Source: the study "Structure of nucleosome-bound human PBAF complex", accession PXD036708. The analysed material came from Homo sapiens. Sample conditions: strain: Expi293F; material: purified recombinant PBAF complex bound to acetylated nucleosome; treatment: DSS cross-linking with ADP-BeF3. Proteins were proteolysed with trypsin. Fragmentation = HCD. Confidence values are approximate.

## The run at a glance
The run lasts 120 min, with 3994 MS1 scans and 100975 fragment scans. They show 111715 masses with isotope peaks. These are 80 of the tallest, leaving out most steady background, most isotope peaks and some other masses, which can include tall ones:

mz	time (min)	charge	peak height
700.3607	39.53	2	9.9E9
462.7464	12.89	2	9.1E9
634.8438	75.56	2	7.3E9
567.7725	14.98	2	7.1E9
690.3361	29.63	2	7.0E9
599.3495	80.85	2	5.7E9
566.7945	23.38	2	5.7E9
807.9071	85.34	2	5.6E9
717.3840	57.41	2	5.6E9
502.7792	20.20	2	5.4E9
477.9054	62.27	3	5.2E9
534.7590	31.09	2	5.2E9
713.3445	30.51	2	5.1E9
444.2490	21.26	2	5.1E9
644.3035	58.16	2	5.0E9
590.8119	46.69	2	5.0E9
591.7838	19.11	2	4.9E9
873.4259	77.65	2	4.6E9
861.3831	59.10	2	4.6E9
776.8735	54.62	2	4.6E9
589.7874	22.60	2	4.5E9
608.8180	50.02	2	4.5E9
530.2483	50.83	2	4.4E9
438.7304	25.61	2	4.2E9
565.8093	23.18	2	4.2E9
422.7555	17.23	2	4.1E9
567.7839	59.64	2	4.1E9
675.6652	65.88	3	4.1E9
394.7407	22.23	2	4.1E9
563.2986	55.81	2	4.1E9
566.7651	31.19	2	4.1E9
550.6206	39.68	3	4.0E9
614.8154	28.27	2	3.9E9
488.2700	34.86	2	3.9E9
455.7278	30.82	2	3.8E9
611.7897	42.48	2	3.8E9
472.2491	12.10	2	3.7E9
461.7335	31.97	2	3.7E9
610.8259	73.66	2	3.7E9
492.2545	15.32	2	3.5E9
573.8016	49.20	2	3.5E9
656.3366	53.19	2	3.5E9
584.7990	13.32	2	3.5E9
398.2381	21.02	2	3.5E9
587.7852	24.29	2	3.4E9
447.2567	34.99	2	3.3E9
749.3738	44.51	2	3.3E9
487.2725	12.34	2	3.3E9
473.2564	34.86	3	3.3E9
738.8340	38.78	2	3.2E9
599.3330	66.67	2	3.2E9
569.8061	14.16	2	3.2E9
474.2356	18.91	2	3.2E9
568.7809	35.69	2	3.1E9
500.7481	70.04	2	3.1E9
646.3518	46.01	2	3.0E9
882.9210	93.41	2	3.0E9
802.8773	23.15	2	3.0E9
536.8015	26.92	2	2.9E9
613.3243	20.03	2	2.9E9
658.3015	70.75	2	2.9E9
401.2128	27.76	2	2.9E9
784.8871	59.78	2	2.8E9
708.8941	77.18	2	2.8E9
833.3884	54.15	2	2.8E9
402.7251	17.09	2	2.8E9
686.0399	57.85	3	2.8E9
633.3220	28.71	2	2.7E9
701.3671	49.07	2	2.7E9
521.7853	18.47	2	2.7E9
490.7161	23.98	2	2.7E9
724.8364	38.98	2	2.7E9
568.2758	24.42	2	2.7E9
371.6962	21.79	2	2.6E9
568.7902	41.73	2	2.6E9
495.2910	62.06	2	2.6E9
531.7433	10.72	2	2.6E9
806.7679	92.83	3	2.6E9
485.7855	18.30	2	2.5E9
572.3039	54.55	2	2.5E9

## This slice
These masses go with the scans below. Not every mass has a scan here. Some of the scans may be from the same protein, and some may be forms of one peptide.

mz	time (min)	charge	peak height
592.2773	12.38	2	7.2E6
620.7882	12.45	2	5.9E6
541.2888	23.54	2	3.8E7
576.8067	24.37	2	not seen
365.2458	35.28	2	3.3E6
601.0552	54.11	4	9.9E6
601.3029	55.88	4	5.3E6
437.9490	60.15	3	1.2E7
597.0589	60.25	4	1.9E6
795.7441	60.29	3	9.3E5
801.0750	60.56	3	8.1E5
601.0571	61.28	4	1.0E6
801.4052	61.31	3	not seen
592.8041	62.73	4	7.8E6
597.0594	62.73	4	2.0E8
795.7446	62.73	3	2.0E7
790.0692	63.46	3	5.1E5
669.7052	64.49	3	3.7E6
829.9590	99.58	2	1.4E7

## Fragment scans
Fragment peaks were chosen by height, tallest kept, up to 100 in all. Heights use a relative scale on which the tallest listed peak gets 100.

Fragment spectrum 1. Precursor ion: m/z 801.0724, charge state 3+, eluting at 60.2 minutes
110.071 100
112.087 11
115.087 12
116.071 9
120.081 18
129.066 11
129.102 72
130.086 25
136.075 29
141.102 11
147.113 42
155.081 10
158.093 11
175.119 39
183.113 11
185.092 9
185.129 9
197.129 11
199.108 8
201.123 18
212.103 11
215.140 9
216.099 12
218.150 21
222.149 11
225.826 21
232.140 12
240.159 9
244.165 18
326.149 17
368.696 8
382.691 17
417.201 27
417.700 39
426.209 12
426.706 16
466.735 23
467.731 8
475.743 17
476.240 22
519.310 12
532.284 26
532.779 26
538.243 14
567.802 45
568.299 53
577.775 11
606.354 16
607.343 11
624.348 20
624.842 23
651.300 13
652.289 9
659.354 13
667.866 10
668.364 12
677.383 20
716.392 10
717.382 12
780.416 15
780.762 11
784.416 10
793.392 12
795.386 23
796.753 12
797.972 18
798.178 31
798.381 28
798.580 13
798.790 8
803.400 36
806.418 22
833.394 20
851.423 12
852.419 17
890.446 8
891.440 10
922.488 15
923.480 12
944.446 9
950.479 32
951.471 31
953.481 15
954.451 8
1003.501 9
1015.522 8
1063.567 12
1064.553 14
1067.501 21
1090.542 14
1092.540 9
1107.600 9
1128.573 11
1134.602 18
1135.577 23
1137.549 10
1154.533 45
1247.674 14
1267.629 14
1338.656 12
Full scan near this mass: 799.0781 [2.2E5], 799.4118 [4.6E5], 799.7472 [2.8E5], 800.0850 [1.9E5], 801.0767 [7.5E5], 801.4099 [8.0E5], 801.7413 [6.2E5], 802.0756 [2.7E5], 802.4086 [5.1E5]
Call: RHENNLSVLAISNM(ox)EASSTLAK [very high]
Protein: AT-rich interactive domain-containing protein 2 (ARID2, Q68CP9)
Fragment matches: 110.071 (imm(H)), 112.087 (imm(R-NH3)), 129.102 (y1-H2O), 130.086 (y1-NH3), 147.113 (y1), 185.129 (int LA), 197.129 (int TL-H2O), 201.123 (y2-NH3), 215.140 (int TL), 218.150 (y2), 326.149 (b5++), 382.691 (b6++), 417.201 (b7-H2O++), 417.700 (b7-NH3++), 426.209 (b7++), 466.735 (b8-H2O++), 475.743 (b8++), 519.310 (y5), 532.284 (b9++), 567.802 (b10++), 568.299 (b10++ M+1), 577.775 (y11++), 606.354 (y6), 624.348 (b11++), 651.300 (b5), 659.354 (b12-NH3++), 667.866 (b12++), 668.364 (b12++ M+1), 677.383 (y7), 795.386 (precursor-NH3+++), 806.418 (y8), 833.394 (b7-H2O), 851.423 (b7), 922.488 (a8), 950.479 (b8), 1003.501 (y10-CH4SO), 1063.567 (b9), 1067.501 (y10), 1090.542 (y11-CH4SO), 1092.540 (b20++), 1134.602 (b10), 1154.533 (y11), 1247.674 (b11), 1267.629 (y12), 1338.656 (y13)

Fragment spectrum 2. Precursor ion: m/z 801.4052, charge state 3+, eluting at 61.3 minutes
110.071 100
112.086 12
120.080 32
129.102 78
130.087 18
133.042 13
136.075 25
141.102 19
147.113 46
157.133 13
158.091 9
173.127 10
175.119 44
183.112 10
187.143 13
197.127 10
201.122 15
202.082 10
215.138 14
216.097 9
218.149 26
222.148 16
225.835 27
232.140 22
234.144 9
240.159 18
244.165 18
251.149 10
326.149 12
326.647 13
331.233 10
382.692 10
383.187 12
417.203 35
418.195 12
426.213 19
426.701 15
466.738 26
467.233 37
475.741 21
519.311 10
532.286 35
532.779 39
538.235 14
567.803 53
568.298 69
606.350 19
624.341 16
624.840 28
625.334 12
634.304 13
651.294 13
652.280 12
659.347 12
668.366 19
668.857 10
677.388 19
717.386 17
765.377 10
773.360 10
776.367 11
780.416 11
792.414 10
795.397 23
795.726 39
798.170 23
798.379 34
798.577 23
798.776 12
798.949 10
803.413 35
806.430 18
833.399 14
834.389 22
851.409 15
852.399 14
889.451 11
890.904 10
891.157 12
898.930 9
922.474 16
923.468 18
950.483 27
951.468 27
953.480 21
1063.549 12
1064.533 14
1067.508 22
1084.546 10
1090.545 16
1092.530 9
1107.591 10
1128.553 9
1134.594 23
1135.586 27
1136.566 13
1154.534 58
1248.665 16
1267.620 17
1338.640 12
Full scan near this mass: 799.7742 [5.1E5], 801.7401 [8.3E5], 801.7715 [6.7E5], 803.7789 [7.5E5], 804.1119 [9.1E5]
Against scan 1, the neutral mass is about 1.00 Da heavier. Shared peaks include scan 1's y5, y6, y7, y8, y10, y11, y12 and y13. Shifted by that mass, divided by the ion's charge: that scan's b5++ to 326.647, b6++ to 383.187, b7++ to 426.701, b8 to 951.468, b9++ to 532.779.
Call: RHEN(deam)NLSVLAISNM(ox)EASSTLAK [high] / RHENN(deam)LSVLAISNM(ox)EASSTLAK [very low]
Protein: AT-rich interactive domain-containing protein 2 (ARID2, Q68CP9)
Fragment matches for the leading candidate: 110.071 (imm(H)), 112.086 (imm(R-NH3)), 129.102 (y1-H2O), 130.087 (y1-NH3), 147.113 (y1), 187.143 (int TL-CO), 197.127 (int TL-H2O), 201.122 (y2-NH3), 202.082 (int SN), 215.138 (int TL), 218.149 (y2), 326.647 (b5++), 331.233 (y3), 383.187 (b6++), 418.195 (b7-NH3++), 426.701 (b7++), 467.233 (b8-H2O++), 519.311 (y5), 532.779 (b9++), 538.235 (b4), 568.298 (b10++), 606.350 (y6), 624.840 (b11++), 634.304 (y12++), 652.280 (b5), 659.347 (b12-H2O++), 668.366 (b12++), 677.388 (y7), 765.377 (b6), 795.397 (precursor-H2O+++), 795.726 (precursor-NH3+++), 806.430 (y8), 834.389 (b7-H2O), 852.399 (b7), 898.930 (b16++), 923.468 (a8), 951.468 (b8), 953.480 (y9), 1064.533 (b9), 1067.508 (y10), 1090.545 (y11-CH4SO), 1107.591 (a10), 1128.553 (b21++), 1135.586 (b10), 1154.534 (y11), 1248.665 (b11), 1267.620 (y12), 1338.640 (y13)

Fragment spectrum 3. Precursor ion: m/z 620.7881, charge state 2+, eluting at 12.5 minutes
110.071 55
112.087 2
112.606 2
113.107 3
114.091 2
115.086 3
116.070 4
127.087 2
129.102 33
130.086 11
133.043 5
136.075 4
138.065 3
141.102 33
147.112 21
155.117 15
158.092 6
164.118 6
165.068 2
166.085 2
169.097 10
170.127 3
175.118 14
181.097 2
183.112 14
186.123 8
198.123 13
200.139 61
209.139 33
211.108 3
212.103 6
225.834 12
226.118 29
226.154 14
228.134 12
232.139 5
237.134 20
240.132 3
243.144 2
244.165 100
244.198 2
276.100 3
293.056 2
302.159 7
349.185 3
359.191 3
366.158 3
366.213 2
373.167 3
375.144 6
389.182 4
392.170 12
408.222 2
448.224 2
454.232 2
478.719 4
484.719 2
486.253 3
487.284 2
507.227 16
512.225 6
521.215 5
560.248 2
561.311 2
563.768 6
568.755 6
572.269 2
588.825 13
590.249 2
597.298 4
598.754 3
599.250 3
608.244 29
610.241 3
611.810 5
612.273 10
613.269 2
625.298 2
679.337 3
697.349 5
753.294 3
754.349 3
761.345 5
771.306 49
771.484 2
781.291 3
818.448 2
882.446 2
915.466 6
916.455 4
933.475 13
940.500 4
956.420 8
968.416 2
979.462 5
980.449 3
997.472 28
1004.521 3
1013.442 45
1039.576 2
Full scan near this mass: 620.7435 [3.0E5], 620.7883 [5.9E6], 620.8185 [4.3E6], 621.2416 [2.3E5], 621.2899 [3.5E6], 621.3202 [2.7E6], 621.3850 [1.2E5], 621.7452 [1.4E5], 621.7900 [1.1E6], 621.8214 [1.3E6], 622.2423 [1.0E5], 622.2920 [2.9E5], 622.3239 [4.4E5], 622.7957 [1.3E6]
Call: NIGK(cam)YSEC(cam)GR [high]
Protein: AT-rich interactive domain-containing protein 2 (ARID2, Q68CP9)
Fragment matches: 112.087 (imm(R-NH3)), 133.043 (imm(C(cam))), 136.075 (imm(Y)), 158.092 (y1-NH3), 175.118 (y1), 200.139 (a2), 211.108 (b2-NH3), 228.134 (b2), 232.139 (y2), 375.144 (y3-NH3), 392.170 (y3), 478.719 (y7++), 507.227 (y8++), 521.215 (y4), 563.768 (y9++), 608.244 (y5), 612.273 (precursor-NH3++), 753.294 (y6-H2O), 771.306 (y6), 956.420 (y7), 1013.442 (y8)

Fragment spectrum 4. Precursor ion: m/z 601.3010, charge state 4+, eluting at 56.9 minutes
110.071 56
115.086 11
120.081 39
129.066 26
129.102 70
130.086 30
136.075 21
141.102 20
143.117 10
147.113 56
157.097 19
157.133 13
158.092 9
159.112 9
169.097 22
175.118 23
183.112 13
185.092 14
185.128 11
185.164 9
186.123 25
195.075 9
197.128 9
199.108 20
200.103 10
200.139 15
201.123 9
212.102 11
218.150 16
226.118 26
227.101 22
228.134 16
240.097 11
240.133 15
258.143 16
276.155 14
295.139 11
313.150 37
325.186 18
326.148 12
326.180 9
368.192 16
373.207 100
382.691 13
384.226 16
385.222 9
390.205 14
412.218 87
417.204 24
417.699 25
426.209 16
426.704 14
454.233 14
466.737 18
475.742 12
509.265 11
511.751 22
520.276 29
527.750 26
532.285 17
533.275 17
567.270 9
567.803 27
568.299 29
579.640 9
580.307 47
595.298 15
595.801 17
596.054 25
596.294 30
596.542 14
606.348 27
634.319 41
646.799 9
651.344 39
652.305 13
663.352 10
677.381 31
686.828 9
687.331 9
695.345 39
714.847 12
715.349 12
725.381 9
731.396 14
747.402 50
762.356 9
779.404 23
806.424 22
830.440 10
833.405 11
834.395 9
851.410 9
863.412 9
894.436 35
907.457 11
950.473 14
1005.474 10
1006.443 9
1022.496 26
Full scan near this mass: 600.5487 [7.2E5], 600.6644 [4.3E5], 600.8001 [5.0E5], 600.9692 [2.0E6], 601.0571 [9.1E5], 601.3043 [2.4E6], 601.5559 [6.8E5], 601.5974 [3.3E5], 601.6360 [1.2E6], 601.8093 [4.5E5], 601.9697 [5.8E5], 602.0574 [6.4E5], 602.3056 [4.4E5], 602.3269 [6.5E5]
The same neutral mass as scan 2, in a different charge state, but 4 min earlier. A modification may sit on another residue here, which would move the fragments between the two sites. Recurring here: scan 2's y1, y2, y6, y7 and y8.
Call: RHENNLSVLAISN(deam)M(ox)EASSTLAK [high]
Protein: AT-rich interactive domain-containing protein 2 (ARID2, Q68CP9)
Fragment matches: 110.071 (imm(H)), 129.102 (y1-H2O), 130.086 (y1-NH3), 147.113 (y1), 200.139 (y2-H2O), 201.123 (y2-NH3), 218.150 (y2), 276.155 (b2-H2O), 326.148 (b5++), 373.207 (int STLA), 382.691 (b6++), 417.204 (b7-H2O++), 417.699 (b7-NH3++), 426.209 (b7++), 466.737 (b8-H2O++), 475.742 (b8++), 532.285 (b9++), 567.803 (b10++), 606.348 (y6), 677.381 (y7), 725.381 (b13++), 806.424 (y8), 833.405 (b7-H2O), 851.410 (b7), 863.412 (b15++), 950.473 (b8)

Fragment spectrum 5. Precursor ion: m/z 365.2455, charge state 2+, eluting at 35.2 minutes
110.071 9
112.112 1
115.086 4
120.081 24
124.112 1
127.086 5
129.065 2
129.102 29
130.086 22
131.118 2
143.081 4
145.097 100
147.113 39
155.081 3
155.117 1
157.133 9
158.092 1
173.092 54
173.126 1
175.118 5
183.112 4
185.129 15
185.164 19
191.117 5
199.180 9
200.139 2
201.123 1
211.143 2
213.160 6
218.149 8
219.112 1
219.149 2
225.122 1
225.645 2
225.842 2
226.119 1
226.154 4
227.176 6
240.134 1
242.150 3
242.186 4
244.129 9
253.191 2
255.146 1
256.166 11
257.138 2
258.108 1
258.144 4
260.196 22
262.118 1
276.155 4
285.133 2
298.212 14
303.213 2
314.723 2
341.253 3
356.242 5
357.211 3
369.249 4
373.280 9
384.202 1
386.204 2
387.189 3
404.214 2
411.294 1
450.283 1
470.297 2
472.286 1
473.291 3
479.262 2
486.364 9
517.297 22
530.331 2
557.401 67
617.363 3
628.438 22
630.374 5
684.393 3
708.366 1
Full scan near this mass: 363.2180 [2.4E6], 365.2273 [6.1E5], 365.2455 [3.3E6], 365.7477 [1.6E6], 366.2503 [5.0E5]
Call: TAALILK [very high]
Protein: AT-rich interactive domain-containing protein 2 (ARID2, Q68CP9)
Fragment matches: 115.086 (int AA-CO), 129.102 (y1-H2O), 130.086 (y1-NH3), 143.081 (int AA), 145.097 (a2), 147.113 (y1), 155.081 (b2-H2O), 157.133 (int AL-CO), 173.092 (b2), 185.129 (int AL), 199.180 (int LI-CO), 226.119 (b3-H2O), 227.176 (int LI), 242.186 (y2-H2O), 244.129 (b3), 256.166 (int AAL), 260.196 (y2), 298.212 (int ALI), 314.723 (y6++), 356.242 (precursor-H2O++), 357.211 (b4), 369.249 (int AALI), 373.280 (y3), 411.294 (int ALIL), 470.297 (b5), 486.364 (y4), 557.401 (y5), 628.438 (y6)

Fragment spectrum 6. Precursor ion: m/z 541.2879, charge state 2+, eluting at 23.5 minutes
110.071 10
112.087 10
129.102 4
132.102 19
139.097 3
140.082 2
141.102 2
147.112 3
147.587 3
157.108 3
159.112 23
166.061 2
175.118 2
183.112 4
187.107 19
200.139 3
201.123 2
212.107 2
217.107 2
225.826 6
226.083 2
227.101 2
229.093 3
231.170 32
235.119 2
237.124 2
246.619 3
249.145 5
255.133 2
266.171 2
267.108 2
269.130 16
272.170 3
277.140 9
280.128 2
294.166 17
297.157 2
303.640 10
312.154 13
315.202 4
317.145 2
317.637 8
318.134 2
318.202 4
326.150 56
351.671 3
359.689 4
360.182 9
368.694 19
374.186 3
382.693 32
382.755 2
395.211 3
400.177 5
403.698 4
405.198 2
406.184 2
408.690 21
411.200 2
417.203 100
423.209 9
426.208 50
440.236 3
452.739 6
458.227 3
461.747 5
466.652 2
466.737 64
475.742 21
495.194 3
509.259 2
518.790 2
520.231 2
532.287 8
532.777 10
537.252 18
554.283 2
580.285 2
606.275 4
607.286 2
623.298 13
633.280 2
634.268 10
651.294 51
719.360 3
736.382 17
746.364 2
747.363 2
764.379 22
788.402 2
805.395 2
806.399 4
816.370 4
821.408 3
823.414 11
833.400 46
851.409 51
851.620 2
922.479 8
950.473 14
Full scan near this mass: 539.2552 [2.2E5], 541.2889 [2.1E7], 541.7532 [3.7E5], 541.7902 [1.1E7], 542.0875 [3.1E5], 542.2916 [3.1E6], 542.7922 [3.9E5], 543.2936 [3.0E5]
Relative to scan 1, this peptide measures about 1319.63 Da lighter. Shared peaks include that scan's b5, b5++, b6++, b7, b7++, b8 and b8++.
Call: RHENNLSVL [very high]
Protein: AT-rich interactive domain-containing protein 2 (ARID2, Q68CP9)
Fragment matches: 110.071 (imm(H)), 112.087 (imm(R-NH3)), 132.102 (y1), 159.112 (int SV-CO), 183.112 (int LS-H2O), 187.107 (int SV), 201.123 (int LS), 229.093 (int NN), 231.170 (y2), 266.171 (a2), 267.108 (int HE), 269.130 (b4++), 277.140 (b2-NH3), 294.166 (b2), 317.145 (b5-H2O++), 317.637 (b5-NH3++), 318.202 (y3), 326.150 (b5++), 382.693 (b6++), 395.211 (a3), 405.198 (b3-H2O), 406.184 (b3-NH3), 417.203 (b7-H2O++), 423.209 (b3), 426.208 (b7++), 466.737 (b8-H2O++), 475.742 (b8++), 495.194 (int HENN), 509.259 (a4), 532.287 (precursor-H2O++), 532.777 (precursor-NH3++), 537.252 (b4), 623.298 (a5), 633.280 (b5-H2O), 634.268 (b5-NH3), 651.294 (b5), 736.382 (a6), 746.364 (b6-H2O), 764.379 (b6), 823.414 (a7), 833.400 (b7-H2O), 851.409 (b7), 922.479 (a8), 950.473 (b8)

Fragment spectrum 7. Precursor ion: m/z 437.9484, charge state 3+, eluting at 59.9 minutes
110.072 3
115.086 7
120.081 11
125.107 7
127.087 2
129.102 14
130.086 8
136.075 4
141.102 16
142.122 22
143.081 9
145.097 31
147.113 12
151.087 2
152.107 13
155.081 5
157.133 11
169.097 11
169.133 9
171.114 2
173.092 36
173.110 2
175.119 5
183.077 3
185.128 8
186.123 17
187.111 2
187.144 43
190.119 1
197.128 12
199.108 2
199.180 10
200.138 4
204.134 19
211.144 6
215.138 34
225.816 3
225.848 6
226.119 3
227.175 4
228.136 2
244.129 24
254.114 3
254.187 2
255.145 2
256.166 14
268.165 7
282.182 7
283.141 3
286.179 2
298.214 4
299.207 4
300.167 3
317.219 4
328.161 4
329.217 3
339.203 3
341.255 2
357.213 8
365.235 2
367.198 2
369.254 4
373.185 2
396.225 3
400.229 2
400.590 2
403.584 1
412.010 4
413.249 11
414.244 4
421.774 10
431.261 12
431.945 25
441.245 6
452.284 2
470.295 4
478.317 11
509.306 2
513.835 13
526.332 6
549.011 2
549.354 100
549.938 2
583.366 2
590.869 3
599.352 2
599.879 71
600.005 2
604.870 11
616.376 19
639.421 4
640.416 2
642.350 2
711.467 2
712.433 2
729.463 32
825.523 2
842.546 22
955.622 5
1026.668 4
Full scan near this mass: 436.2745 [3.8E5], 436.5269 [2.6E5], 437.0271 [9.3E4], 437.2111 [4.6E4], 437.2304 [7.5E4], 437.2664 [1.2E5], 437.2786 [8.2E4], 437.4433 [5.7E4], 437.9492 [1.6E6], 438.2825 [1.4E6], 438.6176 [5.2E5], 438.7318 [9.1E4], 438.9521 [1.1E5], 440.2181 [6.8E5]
Compared with scan 5, the neutral mass is about 582.35 Da heavier. Shared peaks include scan 5's y1. Moved by the same mass: that scan's y2 to 842.546 (y7 here), y3 to 955.622 (y8 here).
Call: LTAALILK(cam)NIGK [high]
Protein: AT-rich interactive domain-containing protein 2 (ARID2, Q68CP9)
Fragment matches: 115.086 (int AA-CO), 129.102 (y1-H2O), 130.086 (y1-NH3), 143.081 (int AA), 145.097 (int TA-CO), 147.113 (y1), 155.081 (int TA-H2O), 157.133 (int AL-CO), 171.114 (int IG), 173.092 (int TA), 185.128 (int AL), 186.123 (y2-H2O), 187.111 (y2-NH3), 187.144 (a2), 197.128 (b2-H2O), 199.180 (int LI-CO), 200.138 (int NI-CO), 204.134 (y2), 215.138 (b2), 226.119 (int TAA-H2O), 227.175 (int LI), 228.136 (int NI), 244.129 (int TAA), 256.166 (int AAL), 268.165 (b3-H2O), 286.179 (b3), 298.214 (int ALI), 299.207 (y3-H2O), 300.167 (int K(cam)N), 317.219 (y3), 329.217 (a4), 339.203 (b4-H2O), 357.213 (b4), 365.235 (y6++), 413.249 (y4-H2O), 421.774 (y7++), 431.261 (y4), 431.945 (precursor-H2O+++), 452.284 (b5-H2O), 470.295 (b5), 478.317 (y8++), 513.835 (y9++), 526.332 (int ILK(cam)N), 549.354 (y10++), 583.366 (b11++), 590.869 (y11-H2O++), 599.352 (y5-NH3), 599.879 (y11++), 616.376 (y5), 712.433 (y6-NH3), 729.463 (y6), 825.523 (y7-NH3), 842.546 (y7), 955.622 (y8), 1026.668 (y9)

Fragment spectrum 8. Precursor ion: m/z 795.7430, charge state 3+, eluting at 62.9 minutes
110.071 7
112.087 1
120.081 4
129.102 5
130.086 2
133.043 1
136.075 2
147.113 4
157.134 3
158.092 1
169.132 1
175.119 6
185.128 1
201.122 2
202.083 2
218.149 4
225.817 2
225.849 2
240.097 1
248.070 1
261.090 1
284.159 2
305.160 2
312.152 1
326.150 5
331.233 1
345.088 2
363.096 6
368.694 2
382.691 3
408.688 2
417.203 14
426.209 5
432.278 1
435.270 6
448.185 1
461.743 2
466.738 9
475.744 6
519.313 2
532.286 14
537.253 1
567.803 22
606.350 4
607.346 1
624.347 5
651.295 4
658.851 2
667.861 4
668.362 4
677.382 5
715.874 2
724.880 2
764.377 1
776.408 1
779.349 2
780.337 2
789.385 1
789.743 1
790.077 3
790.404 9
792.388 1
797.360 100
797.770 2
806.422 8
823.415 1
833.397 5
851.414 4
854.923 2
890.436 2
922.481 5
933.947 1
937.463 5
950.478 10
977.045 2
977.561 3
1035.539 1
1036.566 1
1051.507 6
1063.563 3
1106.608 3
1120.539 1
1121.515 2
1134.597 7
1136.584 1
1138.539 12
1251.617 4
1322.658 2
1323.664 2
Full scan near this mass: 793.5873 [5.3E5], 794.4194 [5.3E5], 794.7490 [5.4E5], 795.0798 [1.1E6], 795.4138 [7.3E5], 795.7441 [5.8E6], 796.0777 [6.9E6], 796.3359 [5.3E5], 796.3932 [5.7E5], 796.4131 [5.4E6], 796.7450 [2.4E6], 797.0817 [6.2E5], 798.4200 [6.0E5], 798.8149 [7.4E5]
Compared with scan 1, the neutral mass is about 15.99 Da lighter. Recurring here: that scan's b11++, b12++, y1, y2, y5, y6, y7 and y8. Shifted by that mass: that scan's y10 to 1051.507, y11 to 1138.539, y12 to 1251.617, y13 to 1322.658.
Call: RHENNLSVLAISNMEASSTLAK [very high]
Protein: AT-rich interactive domain-containing protein 2 (ARID2, Q68CP9)
Fragment matches: 110.071 (imm(H)), 112.087 (imm(R-NH3)), 129.102 (y1-H2O), 130.086 (y1-NH3), 147.113 (y1), 157.134 (int LA-CO), 185.128 (int LA), 201.122 (y2-NH3), 202.083 (int SN), 218.149 (y2), 261.090 (int ME), 326.150 (b5++), 331.233 (y3), 382.691 (b6++), 417.203 (b7-H2O++), 426.209 (b7++), 432.278 (y4), 466.738 (b8-H2O++), 475.744 (b8++), 519.313 (y5), 532.286 (b9++), 537.253 (b4), 567.803 (b10++), 606.350 (y6), 624.347 (b11++), 651.295 (b5), 658.851 (b12-H2O++), 667.861 (b12++), 668.362 (b12++ M+1), 677.382 (y7), 715.874 (b13-H2O++), 724.880 (b13++), 764.377 (b6), 789.743 (precursor-H2O+++), 790.077 (precursor-NH3+++), 790.404 (b14++), 806.422 (y8), 823.415 (a7), 833.397 (b7-H2O), 851.414 (b7), 854.923 (b15++), 890.436 (b16++), 922.481 (a8), 933.947 (b17++), 937.463 (y9), 950.478 (b8), 1051.507 (y10), 1063.563 (b9), 1106.608 (a10), 1120.539 (y11-H2O), 1121.515 (y11-NH3), 1134.597 (b10), 1138.539 (y11), 1251.617 (y12), 1322.658 (y13), 1323.664 (y13 M+1)

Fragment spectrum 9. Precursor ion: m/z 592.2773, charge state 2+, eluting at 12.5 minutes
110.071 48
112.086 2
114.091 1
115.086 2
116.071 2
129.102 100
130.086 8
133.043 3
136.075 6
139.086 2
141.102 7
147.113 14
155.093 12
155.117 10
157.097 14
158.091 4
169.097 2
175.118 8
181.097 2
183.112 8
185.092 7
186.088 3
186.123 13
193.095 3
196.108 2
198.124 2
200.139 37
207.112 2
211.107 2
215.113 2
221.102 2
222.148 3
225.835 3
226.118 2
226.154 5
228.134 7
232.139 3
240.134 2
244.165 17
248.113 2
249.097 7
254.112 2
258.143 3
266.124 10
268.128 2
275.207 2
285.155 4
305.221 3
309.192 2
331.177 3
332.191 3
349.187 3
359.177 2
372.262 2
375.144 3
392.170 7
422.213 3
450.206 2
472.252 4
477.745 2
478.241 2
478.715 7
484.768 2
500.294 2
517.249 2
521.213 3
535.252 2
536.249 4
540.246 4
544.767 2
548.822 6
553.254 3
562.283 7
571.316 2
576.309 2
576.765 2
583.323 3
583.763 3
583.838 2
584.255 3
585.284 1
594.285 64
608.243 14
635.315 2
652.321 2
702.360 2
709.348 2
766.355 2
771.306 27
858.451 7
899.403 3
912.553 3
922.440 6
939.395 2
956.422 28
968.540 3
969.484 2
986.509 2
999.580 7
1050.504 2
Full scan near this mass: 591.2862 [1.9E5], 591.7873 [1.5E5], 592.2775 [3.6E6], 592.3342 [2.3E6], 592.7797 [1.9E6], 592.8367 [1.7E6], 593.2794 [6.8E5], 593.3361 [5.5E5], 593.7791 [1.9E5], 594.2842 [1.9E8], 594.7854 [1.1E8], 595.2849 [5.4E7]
Relative to scan 3, the neutral mass is about 57.02 Da lighter. The peaks in common include that scan's b2, y1, y2, y3, y4, y5 and y6. Shifted by that mass, divided by the ion's charge: that scan's y7 to 899.403, y7++ to 450.206, y8 to 956.422, y8++ to 478.715, y9++ to 535.252.
Call: NIGKYSEC(cam)GR [very high]
Protein: AT-rich interactive domain-containing protein 2 (ARID2, Q68CP9)
Fragment matches: 112.086 (imm(R-NH3)), 133.043 (imm(C(cam))), 136.075 (imm(Y)), 158.091 (y1-NH3), 175.118 (y1), 200.139 (a2), 211.107 (b2-NH3), 215.113 (y2-NH3), 228.134 (b2), 232.139 (y2), 268.128 (b3-NH3), 285.155 (b3), 349.187 (int GKY), 375.144 (y3-NH3), 392.170 (y3), 450.206 (y7++), 478.715 (y8++), 521.213 (y4), 535.252 (y9++), 576.309 (b5), 583.763 (precursor-NH3++), 608.243 (y5), 771.306 (y6), 899.403 (y7), 939.395 (y8-NH3), 956.422 (y8)

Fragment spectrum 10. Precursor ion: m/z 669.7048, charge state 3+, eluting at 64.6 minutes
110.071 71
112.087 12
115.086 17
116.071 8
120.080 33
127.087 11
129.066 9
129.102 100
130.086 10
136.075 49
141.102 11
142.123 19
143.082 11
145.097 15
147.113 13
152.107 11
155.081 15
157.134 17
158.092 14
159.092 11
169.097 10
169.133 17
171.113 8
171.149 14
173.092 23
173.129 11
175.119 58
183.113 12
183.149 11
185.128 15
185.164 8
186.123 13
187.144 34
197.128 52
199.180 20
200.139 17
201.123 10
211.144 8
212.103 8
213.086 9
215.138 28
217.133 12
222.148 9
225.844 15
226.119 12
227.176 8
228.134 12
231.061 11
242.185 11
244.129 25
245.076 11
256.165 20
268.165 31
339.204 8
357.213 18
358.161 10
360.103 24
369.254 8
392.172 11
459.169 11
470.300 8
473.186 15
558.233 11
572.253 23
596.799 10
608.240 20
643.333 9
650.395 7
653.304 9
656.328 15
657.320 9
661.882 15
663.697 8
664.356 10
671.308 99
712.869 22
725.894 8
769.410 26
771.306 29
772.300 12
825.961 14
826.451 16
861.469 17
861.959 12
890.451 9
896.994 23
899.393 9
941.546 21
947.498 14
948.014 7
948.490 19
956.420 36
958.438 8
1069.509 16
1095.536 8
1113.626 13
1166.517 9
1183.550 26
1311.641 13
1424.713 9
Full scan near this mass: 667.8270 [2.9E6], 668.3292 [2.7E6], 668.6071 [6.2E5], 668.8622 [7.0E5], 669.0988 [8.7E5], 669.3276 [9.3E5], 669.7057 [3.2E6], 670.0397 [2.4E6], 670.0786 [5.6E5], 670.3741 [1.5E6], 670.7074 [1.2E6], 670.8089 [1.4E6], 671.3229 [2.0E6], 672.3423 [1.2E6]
Relative to scan 7, the neutral mass is about 695.27 Da heavier. The peaks in common include that scan's b2, b4 and b5. Shifted by that mass, divided by the ion's charge: scan 7's y2 to 899.393 (y7 here), y5 to 1311.641 (y11 here), y6 to 1424.713 (y12 here), y6++ to 712.869 (y12++ here), y7++ to 769.410 (y13++ here).
Call: LTAALILKNIGKYSEC(cam)GR [very high]
Protein: AT-rich interactive domain-containing protein 2 (ARID2, Q68CP9)
Fragment matches: 112.087 (imm(R-NH3)), 136.075 (imm(Y)), 158.092 (y1-NH3), 175.119 (y1), 187.144 (a2), 197.128 (b2-H2O), 215.138 (b2), 226.119 (int TAA-H2O), 244.129 (int TAA), 256.165 (int AAL), 268.165 (b3-H2O), 339.204 (b4-H2O), 357.213 (b4), 392.172 (y3), 470.300 (b5), 608.240 (y5), 656.328 (y11++), 663.697 (precursor-H2O+++), 712.869 (y12++), 769.410 (y13++), 771.306 (y6), 825.961 (y14++), 861.469 (y15++), 896.994 (y16++), 899.393 (y7), 947.498 (y17++), 956.420 (y8), 1069.509 (y9), 1166.517 (y10-NH3), 1183.550 (y10), 1311.641 (y11), 1424.713 (y12)

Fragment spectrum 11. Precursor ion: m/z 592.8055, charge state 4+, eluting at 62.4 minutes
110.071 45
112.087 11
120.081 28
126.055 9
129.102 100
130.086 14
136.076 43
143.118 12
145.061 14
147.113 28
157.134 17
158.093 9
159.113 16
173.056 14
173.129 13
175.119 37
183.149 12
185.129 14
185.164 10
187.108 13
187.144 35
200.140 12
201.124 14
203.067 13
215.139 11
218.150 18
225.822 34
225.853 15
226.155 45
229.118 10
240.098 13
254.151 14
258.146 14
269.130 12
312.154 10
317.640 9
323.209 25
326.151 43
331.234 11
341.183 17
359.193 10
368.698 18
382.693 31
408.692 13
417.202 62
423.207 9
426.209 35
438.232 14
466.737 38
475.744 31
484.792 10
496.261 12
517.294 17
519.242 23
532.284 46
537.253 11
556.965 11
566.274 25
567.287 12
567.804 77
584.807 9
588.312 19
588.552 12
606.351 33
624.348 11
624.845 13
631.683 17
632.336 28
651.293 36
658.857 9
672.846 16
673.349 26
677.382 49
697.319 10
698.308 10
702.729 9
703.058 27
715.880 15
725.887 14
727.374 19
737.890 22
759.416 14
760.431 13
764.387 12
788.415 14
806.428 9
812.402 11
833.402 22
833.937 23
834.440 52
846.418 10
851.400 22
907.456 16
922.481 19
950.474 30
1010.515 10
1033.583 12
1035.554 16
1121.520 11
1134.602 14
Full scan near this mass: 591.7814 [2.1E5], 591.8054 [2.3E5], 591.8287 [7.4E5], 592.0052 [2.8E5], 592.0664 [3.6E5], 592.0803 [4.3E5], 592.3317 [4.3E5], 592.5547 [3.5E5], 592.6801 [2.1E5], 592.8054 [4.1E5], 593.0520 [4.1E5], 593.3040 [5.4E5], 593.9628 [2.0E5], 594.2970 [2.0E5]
Call: RHENNLSVLAISN(-nh3)MEASSTLAK [low]
Protein: AT-rich interactive domain-containing protein 2 (ARID2, Q68CP9), if the peptide is right
Fragment matches: 110.071 (imm(H)), 112.087 (imm(R-NH3)), 129.102 (y1-H2O), 130.086 (y1-NH3), 147.113 (y1), 157.134 (int LA-CO), 159.113 (int SV-CO), 185.129 (int LA), 187.108 (int SV), 187.144 (int TL-CO), 200.140 (y2-H2O), 201.124 (y2-NH3), 215.139 (int TL), 218.150 (y2), 269.130 (b4++), 317.640 (b5-NH3++), 326.151 (b5++), 331.234 (y3), 382.693 (b6++), 417.202 (b7-H2O++), 423.207 (b3), 426.209 (b7++), 466.737 (b8-H2O++), 475.744 (b8++), 519.242 (b4-H2O), 532.284 (b9++), 537.253 (b4), 567.804 (b10++), 588.552 (precursor-NH3++++), 606.351 (y6), 624.348 (b11++), 624.845 (b11++ M+1), 651.293 (b5), 658.857 (b12-H2O++), 677.382 (y7), 764.387 (b6), 788.415 (y8-H2O), 806.428 (y8), 833.402 (b7-H2O), 846.418 (b15++), 851.400 (b7), 922.481 (a8), 950.474 (b8), 1121.520 (y11), 1134.602 (b10)

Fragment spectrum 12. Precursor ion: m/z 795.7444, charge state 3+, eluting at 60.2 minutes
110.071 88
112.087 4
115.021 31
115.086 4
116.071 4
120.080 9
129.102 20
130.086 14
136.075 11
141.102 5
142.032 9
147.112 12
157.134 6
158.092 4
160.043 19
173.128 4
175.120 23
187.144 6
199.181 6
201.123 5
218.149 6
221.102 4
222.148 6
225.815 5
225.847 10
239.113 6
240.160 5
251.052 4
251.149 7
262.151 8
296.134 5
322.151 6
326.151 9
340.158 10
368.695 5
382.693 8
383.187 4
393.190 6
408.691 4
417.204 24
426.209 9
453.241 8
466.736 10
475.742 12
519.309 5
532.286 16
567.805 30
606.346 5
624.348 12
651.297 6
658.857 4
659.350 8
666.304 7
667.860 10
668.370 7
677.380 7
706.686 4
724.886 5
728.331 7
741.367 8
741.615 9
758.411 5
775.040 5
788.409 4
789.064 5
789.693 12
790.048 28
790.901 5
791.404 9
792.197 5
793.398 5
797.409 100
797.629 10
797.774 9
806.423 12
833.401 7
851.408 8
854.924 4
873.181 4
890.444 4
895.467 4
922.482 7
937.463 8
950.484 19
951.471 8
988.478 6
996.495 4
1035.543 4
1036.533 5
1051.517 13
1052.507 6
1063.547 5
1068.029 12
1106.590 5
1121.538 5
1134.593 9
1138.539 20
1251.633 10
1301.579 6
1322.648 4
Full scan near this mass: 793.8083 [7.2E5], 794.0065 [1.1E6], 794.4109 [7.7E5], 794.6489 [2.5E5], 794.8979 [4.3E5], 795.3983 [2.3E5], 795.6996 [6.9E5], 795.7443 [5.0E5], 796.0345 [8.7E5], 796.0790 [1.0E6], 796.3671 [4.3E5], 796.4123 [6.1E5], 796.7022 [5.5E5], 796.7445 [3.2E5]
Same precursor as scan 8, but 3 min earlier. Recurring here: scan 8's y6, y7, y8, y9, y10, y11, y12 and y13.
Call: RHENNLSVLAISNMEASSTLAK [very high]
Protein: AT-rich interactive domain-containing protein 2 (ARID2, Q68CP9)
Fragment matches: 110.071 (imm(H)), 112.087 (imm(R-NH3)), 129.102 (y1-H2O), 130.086 (y1-NH3), 147.112 (y1), 201.123 (y2-NH3), 218.149 (y2), 326.151 (b5++), 382.693 (b6++), 417.204 (b7-H2O++), 426.209 (b7++), 466.736 (b8-H2O++), 475.742 (b8++), 519.309 (y5), 532.286 (b9++), 567.805 (b10++), 606.346 (y6), 624.348 (b11++), 651.297 (b5), 658.857 (b12-H2O++), 659.350 (b12-NH3++), 667.860 (b12++), 677.380 (y7), 724.886 (b13++), 788.409 (y8-H2O), 806.423 (y8), 833.401 (b7-H2O), 851.408 (b7), 854.924 (b15++), 890.444 (b16++), 922.482 (a8), 937.463 (y9), 950.484 (b8), 1051.517 (y10), 1063.547 (b9), 1134.593 (b10), 1138.539 (y11), 1251.633 (y12), 1322.648 (y13)

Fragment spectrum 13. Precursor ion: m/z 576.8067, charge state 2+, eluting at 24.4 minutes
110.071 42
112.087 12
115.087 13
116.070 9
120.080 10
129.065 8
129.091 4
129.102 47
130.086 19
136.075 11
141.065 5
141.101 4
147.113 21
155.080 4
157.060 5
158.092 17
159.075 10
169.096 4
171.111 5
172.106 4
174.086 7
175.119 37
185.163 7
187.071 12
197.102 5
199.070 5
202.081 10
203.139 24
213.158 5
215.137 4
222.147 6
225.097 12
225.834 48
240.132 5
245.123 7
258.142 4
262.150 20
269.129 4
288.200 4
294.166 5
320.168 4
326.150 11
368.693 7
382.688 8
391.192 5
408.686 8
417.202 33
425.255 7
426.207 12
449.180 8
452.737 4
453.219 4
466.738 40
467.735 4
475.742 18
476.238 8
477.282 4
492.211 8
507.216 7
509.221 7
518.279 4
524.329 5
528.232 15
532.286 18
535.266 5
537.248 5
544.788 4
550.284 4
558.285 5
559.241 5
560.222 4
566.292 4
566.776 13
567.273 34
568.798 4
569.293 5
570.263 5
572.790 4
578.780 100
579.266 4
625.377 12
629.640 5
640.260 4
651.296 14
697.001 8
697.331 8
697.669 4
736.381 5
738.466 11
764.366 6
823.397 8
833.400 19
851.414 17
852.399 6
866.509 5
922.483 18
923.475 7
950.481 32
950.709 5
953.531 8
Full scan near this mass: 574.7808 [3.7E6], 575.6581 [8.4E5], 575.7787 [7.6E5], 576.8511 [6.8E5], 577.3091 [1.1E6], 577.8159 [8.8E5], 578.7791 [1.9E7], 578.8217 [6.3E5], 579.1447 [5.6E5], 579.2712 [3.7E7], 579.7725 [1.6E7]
Relative to scan 6, the neutral mass is about 71.04 Da heavier. Shared peaks include that scan's b5, b5++, b6, b6++, b7, b7++, b8 and b8++. Moved by the same mass: scan 6's y1 to 203.139 (y2 here).
Call: RHENNLSVLA [very high]
Protein: AT-rich interactive domain-containing protein 2 (ARID2, Q68CP9)
Fragment matches: 110.071 (imm(H)), 112.087 (imm(R-NH3)), 203.139 (y2), 294.166 (b2), 326.150 (b5++), 382.688 (b6++), 417.202 (b7-H2O++), 426.207 (b7++), 466.738 (b8-H2O++), 475.742 (b8++), 532.286 (b9++), 537.248 (b4), 651.296 (b5), 736.381 (a6), 764.366 (b6), 833.400 (b7-H2O), 851.414 (b7), 922.483 (a8), 950.481 (b8)

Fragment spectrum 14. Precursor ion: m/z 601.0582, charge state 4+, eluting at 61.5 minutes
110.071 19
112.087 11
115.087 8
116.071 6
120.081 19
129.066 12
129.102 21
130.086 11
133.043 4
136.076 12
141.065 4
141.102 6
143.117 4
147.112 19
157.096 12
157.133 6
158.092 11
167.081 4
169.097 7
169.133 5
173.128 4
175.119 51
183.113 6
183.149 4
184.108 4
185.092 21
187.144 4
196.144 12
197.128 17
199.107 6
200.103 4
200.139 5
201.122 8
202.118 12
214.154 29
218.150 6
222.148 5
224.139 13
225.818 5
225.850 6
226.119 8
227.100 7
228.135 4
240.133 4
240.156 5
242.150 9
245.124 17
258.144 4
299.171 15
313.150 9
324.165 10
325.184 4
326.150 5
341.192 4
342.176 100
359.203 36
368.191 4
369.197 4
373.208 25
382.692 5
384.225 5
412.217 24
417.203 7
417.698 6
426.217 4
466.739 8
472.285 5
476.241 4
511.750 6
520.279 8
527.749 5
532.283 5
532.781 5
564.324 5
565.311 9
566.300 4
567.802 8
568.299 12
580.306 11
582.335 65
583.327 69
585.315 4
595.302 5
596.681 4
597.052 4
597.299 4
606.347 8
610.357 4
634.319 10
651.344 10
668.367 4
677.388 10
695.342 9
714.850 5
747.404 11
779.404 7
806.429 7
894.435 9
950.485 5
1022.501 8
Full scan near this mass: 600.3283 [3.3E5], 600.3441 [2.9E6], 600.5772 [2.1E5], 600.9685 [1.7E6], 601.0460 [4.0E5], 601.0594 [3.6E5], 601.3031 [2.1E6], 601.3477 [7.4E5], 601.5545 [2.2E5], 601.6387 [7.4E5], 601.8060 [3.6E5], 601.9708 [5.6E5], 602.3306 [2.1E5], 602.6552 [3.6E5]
Same neutral mass as scan 1, at another charge. The peaks in common include scan 1's b8, b9++, b10++, y1, y2, y6, y7 and y8.
Call: RHENNLSVLAISNM(ox)EASSTLAK [high]
Protein: AT-rich interactive domain-containing protein 2 (ARID2, Q68CP9)
Fragment matches: 110.071 (imm(H)), 112.087 (imm(R-NH3)), 129.102 (y1-H2O), 130.086 (y1-NH3), 147.112 (y1), 200.139 (y2-H2O), 201.122 (y2-NH3), 218.150 (y2), 326.150 (b5++), 382.692 (b6++), 417.203 (b7-H2O++), 417.698 (b7-NH3++), 426.217 (b7++), 466.739 (b8-H2O++), 532.283 (b9++), 532.781 (b9++ M+1), 567.802 (b10++), 606.347 (y6), 634.319 (y12++), 677.388 (y7), 806.429 (y8), 950.485 (b8)
Likely co-fragmented peptide: SPQVPAAQQM(ox)LNFPEK/3 at m/z 600.97, with 185.092 (b2), 313.150 (b3), 373.208 (y3), 412.217 (b4), 520.279 (y4), 580.306 (b6), 651.344 (b7), 747.404 (y6), 779.404 (b8), 894.435 (y7), 1022.501 (y8)

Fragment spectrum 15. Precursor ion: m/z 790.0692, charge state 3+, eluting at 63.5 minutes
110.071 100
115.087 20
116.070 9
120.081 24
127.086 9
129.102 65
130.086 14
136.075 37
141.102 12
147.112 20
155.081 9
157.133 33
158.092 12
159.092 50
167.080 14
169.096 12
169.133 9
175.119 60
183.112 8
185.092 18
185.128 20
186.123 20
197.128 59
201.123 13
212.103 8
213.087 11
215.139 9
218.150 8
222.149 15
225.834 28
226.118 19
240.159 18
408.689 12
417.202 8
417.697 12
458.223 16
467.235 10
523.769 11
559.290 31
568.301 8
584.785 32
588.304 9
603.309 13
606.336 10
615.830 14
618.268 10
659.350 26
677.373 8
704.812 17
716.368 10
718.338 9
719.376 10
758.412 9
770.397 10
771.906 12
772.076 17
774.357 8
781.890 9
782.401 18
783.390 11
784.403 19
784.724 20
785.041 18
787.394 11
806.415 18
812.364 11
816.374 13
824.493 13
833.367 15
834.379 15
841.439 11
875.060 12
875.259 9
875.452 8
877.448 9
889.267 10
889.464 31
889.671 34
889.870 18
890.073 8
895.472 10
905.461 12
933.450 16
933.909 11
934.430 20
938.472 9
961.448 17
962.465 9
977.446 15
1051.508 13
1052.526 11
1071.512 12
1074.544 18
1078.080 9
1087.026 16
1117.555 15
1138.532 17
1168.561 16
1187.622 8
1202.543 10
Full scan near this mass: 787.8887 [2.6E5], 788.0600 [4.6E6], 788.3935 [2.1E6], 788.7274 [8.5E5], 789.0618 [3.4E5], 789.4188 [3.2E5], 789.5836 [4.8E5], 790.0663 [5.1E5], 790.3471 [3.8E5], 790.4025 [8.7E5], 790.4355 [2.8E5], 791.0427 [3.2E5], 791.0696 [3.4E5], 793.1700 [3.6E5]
Call: RHEN(-nh3)NLSVLAISNMEASSTLAK [very low] / RHENN(-nh3)LSVLAISNMEASSTLAK [very low]
Protein: AT-rich interactive domain-containing protein 2 (ARID2, Q68CP9), if the peptide is right
Fragment matches for the leading candidate: 110.071 (imm(H)), 129.102 (y1-H2O), 130.086 (y1-NH3), 147.112 (y1), 201.123 (y2-NH3), 218.150 (y2), 408.689 (b7-H2O++), 417.697 (b7++), 458.223 (b8-H2O++), 467.235 (b8++), 523.769 (b9++), 559.290 (b10++), 606.336 (y6), 615.830 (b11++), 659.350 (b12++), 677.373 (y7), 716.368 (b13++), 781.890 (b14++), 784.403 (precursor-NH3+++), 806.415 (y8), 816.374 (b7-H2O), 834.379 (b7), 905.461 (a8), 933.450 (b8), 1051.508 (y10), 1117.555 (b10), 1138.532 (y11)

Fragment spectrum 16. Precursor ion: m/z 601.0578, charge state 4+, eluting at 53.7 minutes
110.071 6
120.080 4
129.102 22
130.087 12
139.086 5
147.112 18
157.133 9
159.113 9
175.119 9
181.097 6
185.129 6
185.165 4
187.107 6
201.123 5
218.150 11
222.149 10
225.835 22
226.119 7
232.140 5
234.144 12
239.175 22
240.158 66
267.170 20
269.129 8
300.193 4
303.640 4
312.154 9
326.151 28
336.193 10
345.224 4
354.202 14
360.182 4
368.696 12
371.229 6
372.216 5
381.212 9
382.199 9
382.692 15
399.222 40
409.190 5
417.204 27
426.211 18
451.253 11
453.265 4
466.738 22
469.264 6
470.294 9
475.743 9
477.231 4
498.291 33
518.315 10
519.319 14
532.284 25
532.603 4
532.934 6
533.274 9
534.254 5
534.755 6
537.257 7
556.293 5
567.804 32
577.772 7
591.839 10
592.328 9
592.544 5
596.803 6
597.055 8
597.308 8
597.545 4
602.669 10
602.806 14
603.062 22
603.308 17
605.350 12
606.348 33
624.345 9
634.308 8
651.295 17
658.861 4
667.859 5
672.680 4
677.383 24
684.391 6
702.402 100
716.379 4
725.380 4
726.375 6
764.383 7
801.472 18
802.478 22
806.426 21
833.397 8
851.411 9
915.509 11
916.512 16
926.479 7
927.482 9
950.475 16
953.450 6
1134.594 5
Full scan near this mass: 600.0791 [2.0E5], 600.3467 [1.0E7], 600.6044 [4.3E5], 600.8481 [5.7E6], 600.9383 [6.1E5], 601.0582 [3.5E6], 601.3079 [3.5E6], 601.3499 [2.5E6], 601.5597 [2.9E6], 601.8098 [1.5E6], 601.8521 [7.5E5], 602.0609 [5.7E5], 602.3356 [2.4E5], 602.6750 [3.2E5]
The same precursor as scan 14, but 8 min earlier. Shared peaks include that scan's b9++, b10++, y1, y2, y6, y7, y8 and y12++.
Call: RHENNLSVLAISNM(ox)EASSTLAK [very high]
Protein: AT-rich interactive domain-containing protein 2 (ARID2, Q68CP9)
Fragment matches: 110.071 (imm(H)), 129.102 (y1-H2O), 130.087 (y1-NH3), 147.112 (y1), 201.123 (y2-NH3), 218.150 (y2), 269.129 (b4++), 300.193 (int LSV), 326.151 (b5++), 371.229 (int SVLA), 382.692 (b6++), 417.204 (b7-H2O++), 426.211 (b7++), 466.738 (b8-H2O++), 475.743 (b8++), 477.231 (y9++), 519.319 (y5), 532.284 (b9++), 532.603 (b14+++), 532.934 (b14+++ M+1), 534.254 (y10++), 534.755 (y10++ M+1), 537.257 (b4), 567.804 (b10++), 577.772 (y11++), 596.803 (precursor-NH3++++), 597.055 (precursor-NH3++++ M+1), 597.308 (precursor-NH3++++ M+2), 606.348 (y6), 624.345 (b11++), 634.308 (y12++), 651.295 (b5), 658.861 (b12-H2O++), 667.859 (b12++), 677.383 (y7), 716.379 (b13-NH3++), 726.375 (y14++), 764.383 (b6), 806.426 (y8), 833.397 (b7-H2O), 851.411 (b7), 950.475 (b8), 953.450 (y9), 1134.594 (b10)

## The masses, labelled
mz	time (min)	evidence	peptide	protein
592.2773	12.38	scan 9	NIGKYSEC(cam)GR	ARID2
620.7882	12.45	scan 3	NIGK(cam)YSEC(cam)GR	ARID2
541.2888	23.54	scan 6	RHENNLSVL	ARID2
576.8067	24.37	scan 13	RHENNLSVLA	ARID2
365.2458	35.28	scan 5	TAALILK	ARID2
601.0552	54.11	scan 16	RHENNLSVLAISNM(ox)EASSTLAK	ARID2
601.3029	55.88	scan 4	RHENNLSVLAISN(deam)M(ox)EASSTLAK	ARID2
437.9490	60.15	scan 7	LTAALILK(cam)NIGK	ARID2
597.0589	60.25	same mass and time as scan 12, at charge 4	RHENNLSVLAISNMEASSTLAK	ARID2
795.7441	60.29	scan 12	RHENNLSVLAISNMEASSTLAK	ARID2
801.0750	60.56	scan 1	RHENNLSVLAISNM(ox)EASSTLAK	ARID2
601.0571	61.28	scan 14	RHENNLSVLAISNM(ox)EASSTLAK	ARID2
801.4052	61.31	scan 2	RHEN(deam)NLSVLAISNM(ox)EASSTLAK (site uncertain)	ARID2
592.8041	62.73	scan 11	RHENNLSVLAISN(-nh3)MEASSTLAK (only a guess)	ARID2, if the peptide is right
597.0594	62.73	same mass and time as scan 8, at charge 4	RHENNLSVLAISNMEASSTLAK	ARID2
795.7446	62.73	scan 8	RHENNLSVLAISNMEASSTLAK	ARID2
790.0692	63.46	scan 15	RHEN(-nh3)NLSVLAISNMEASSTLAK (only a guess)	ARID2, if the peptide is right
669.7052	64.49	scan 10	LTAALILKNIGKYSEC(cam)GR	ARID2
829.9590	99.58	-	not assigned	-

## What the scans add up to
- Scans 1, 2, 3, 4, 5, 6, 7, 8, 9, 10, 12, 13, 14 and 16: 7 peptides of AT-rich interactive domain-containing protein 2 (ARID2, Q68CP9). These scans cover residues 1770-1787 and 1792-1813 of its 1835 residues. Scans 11 and 15 may belong here too.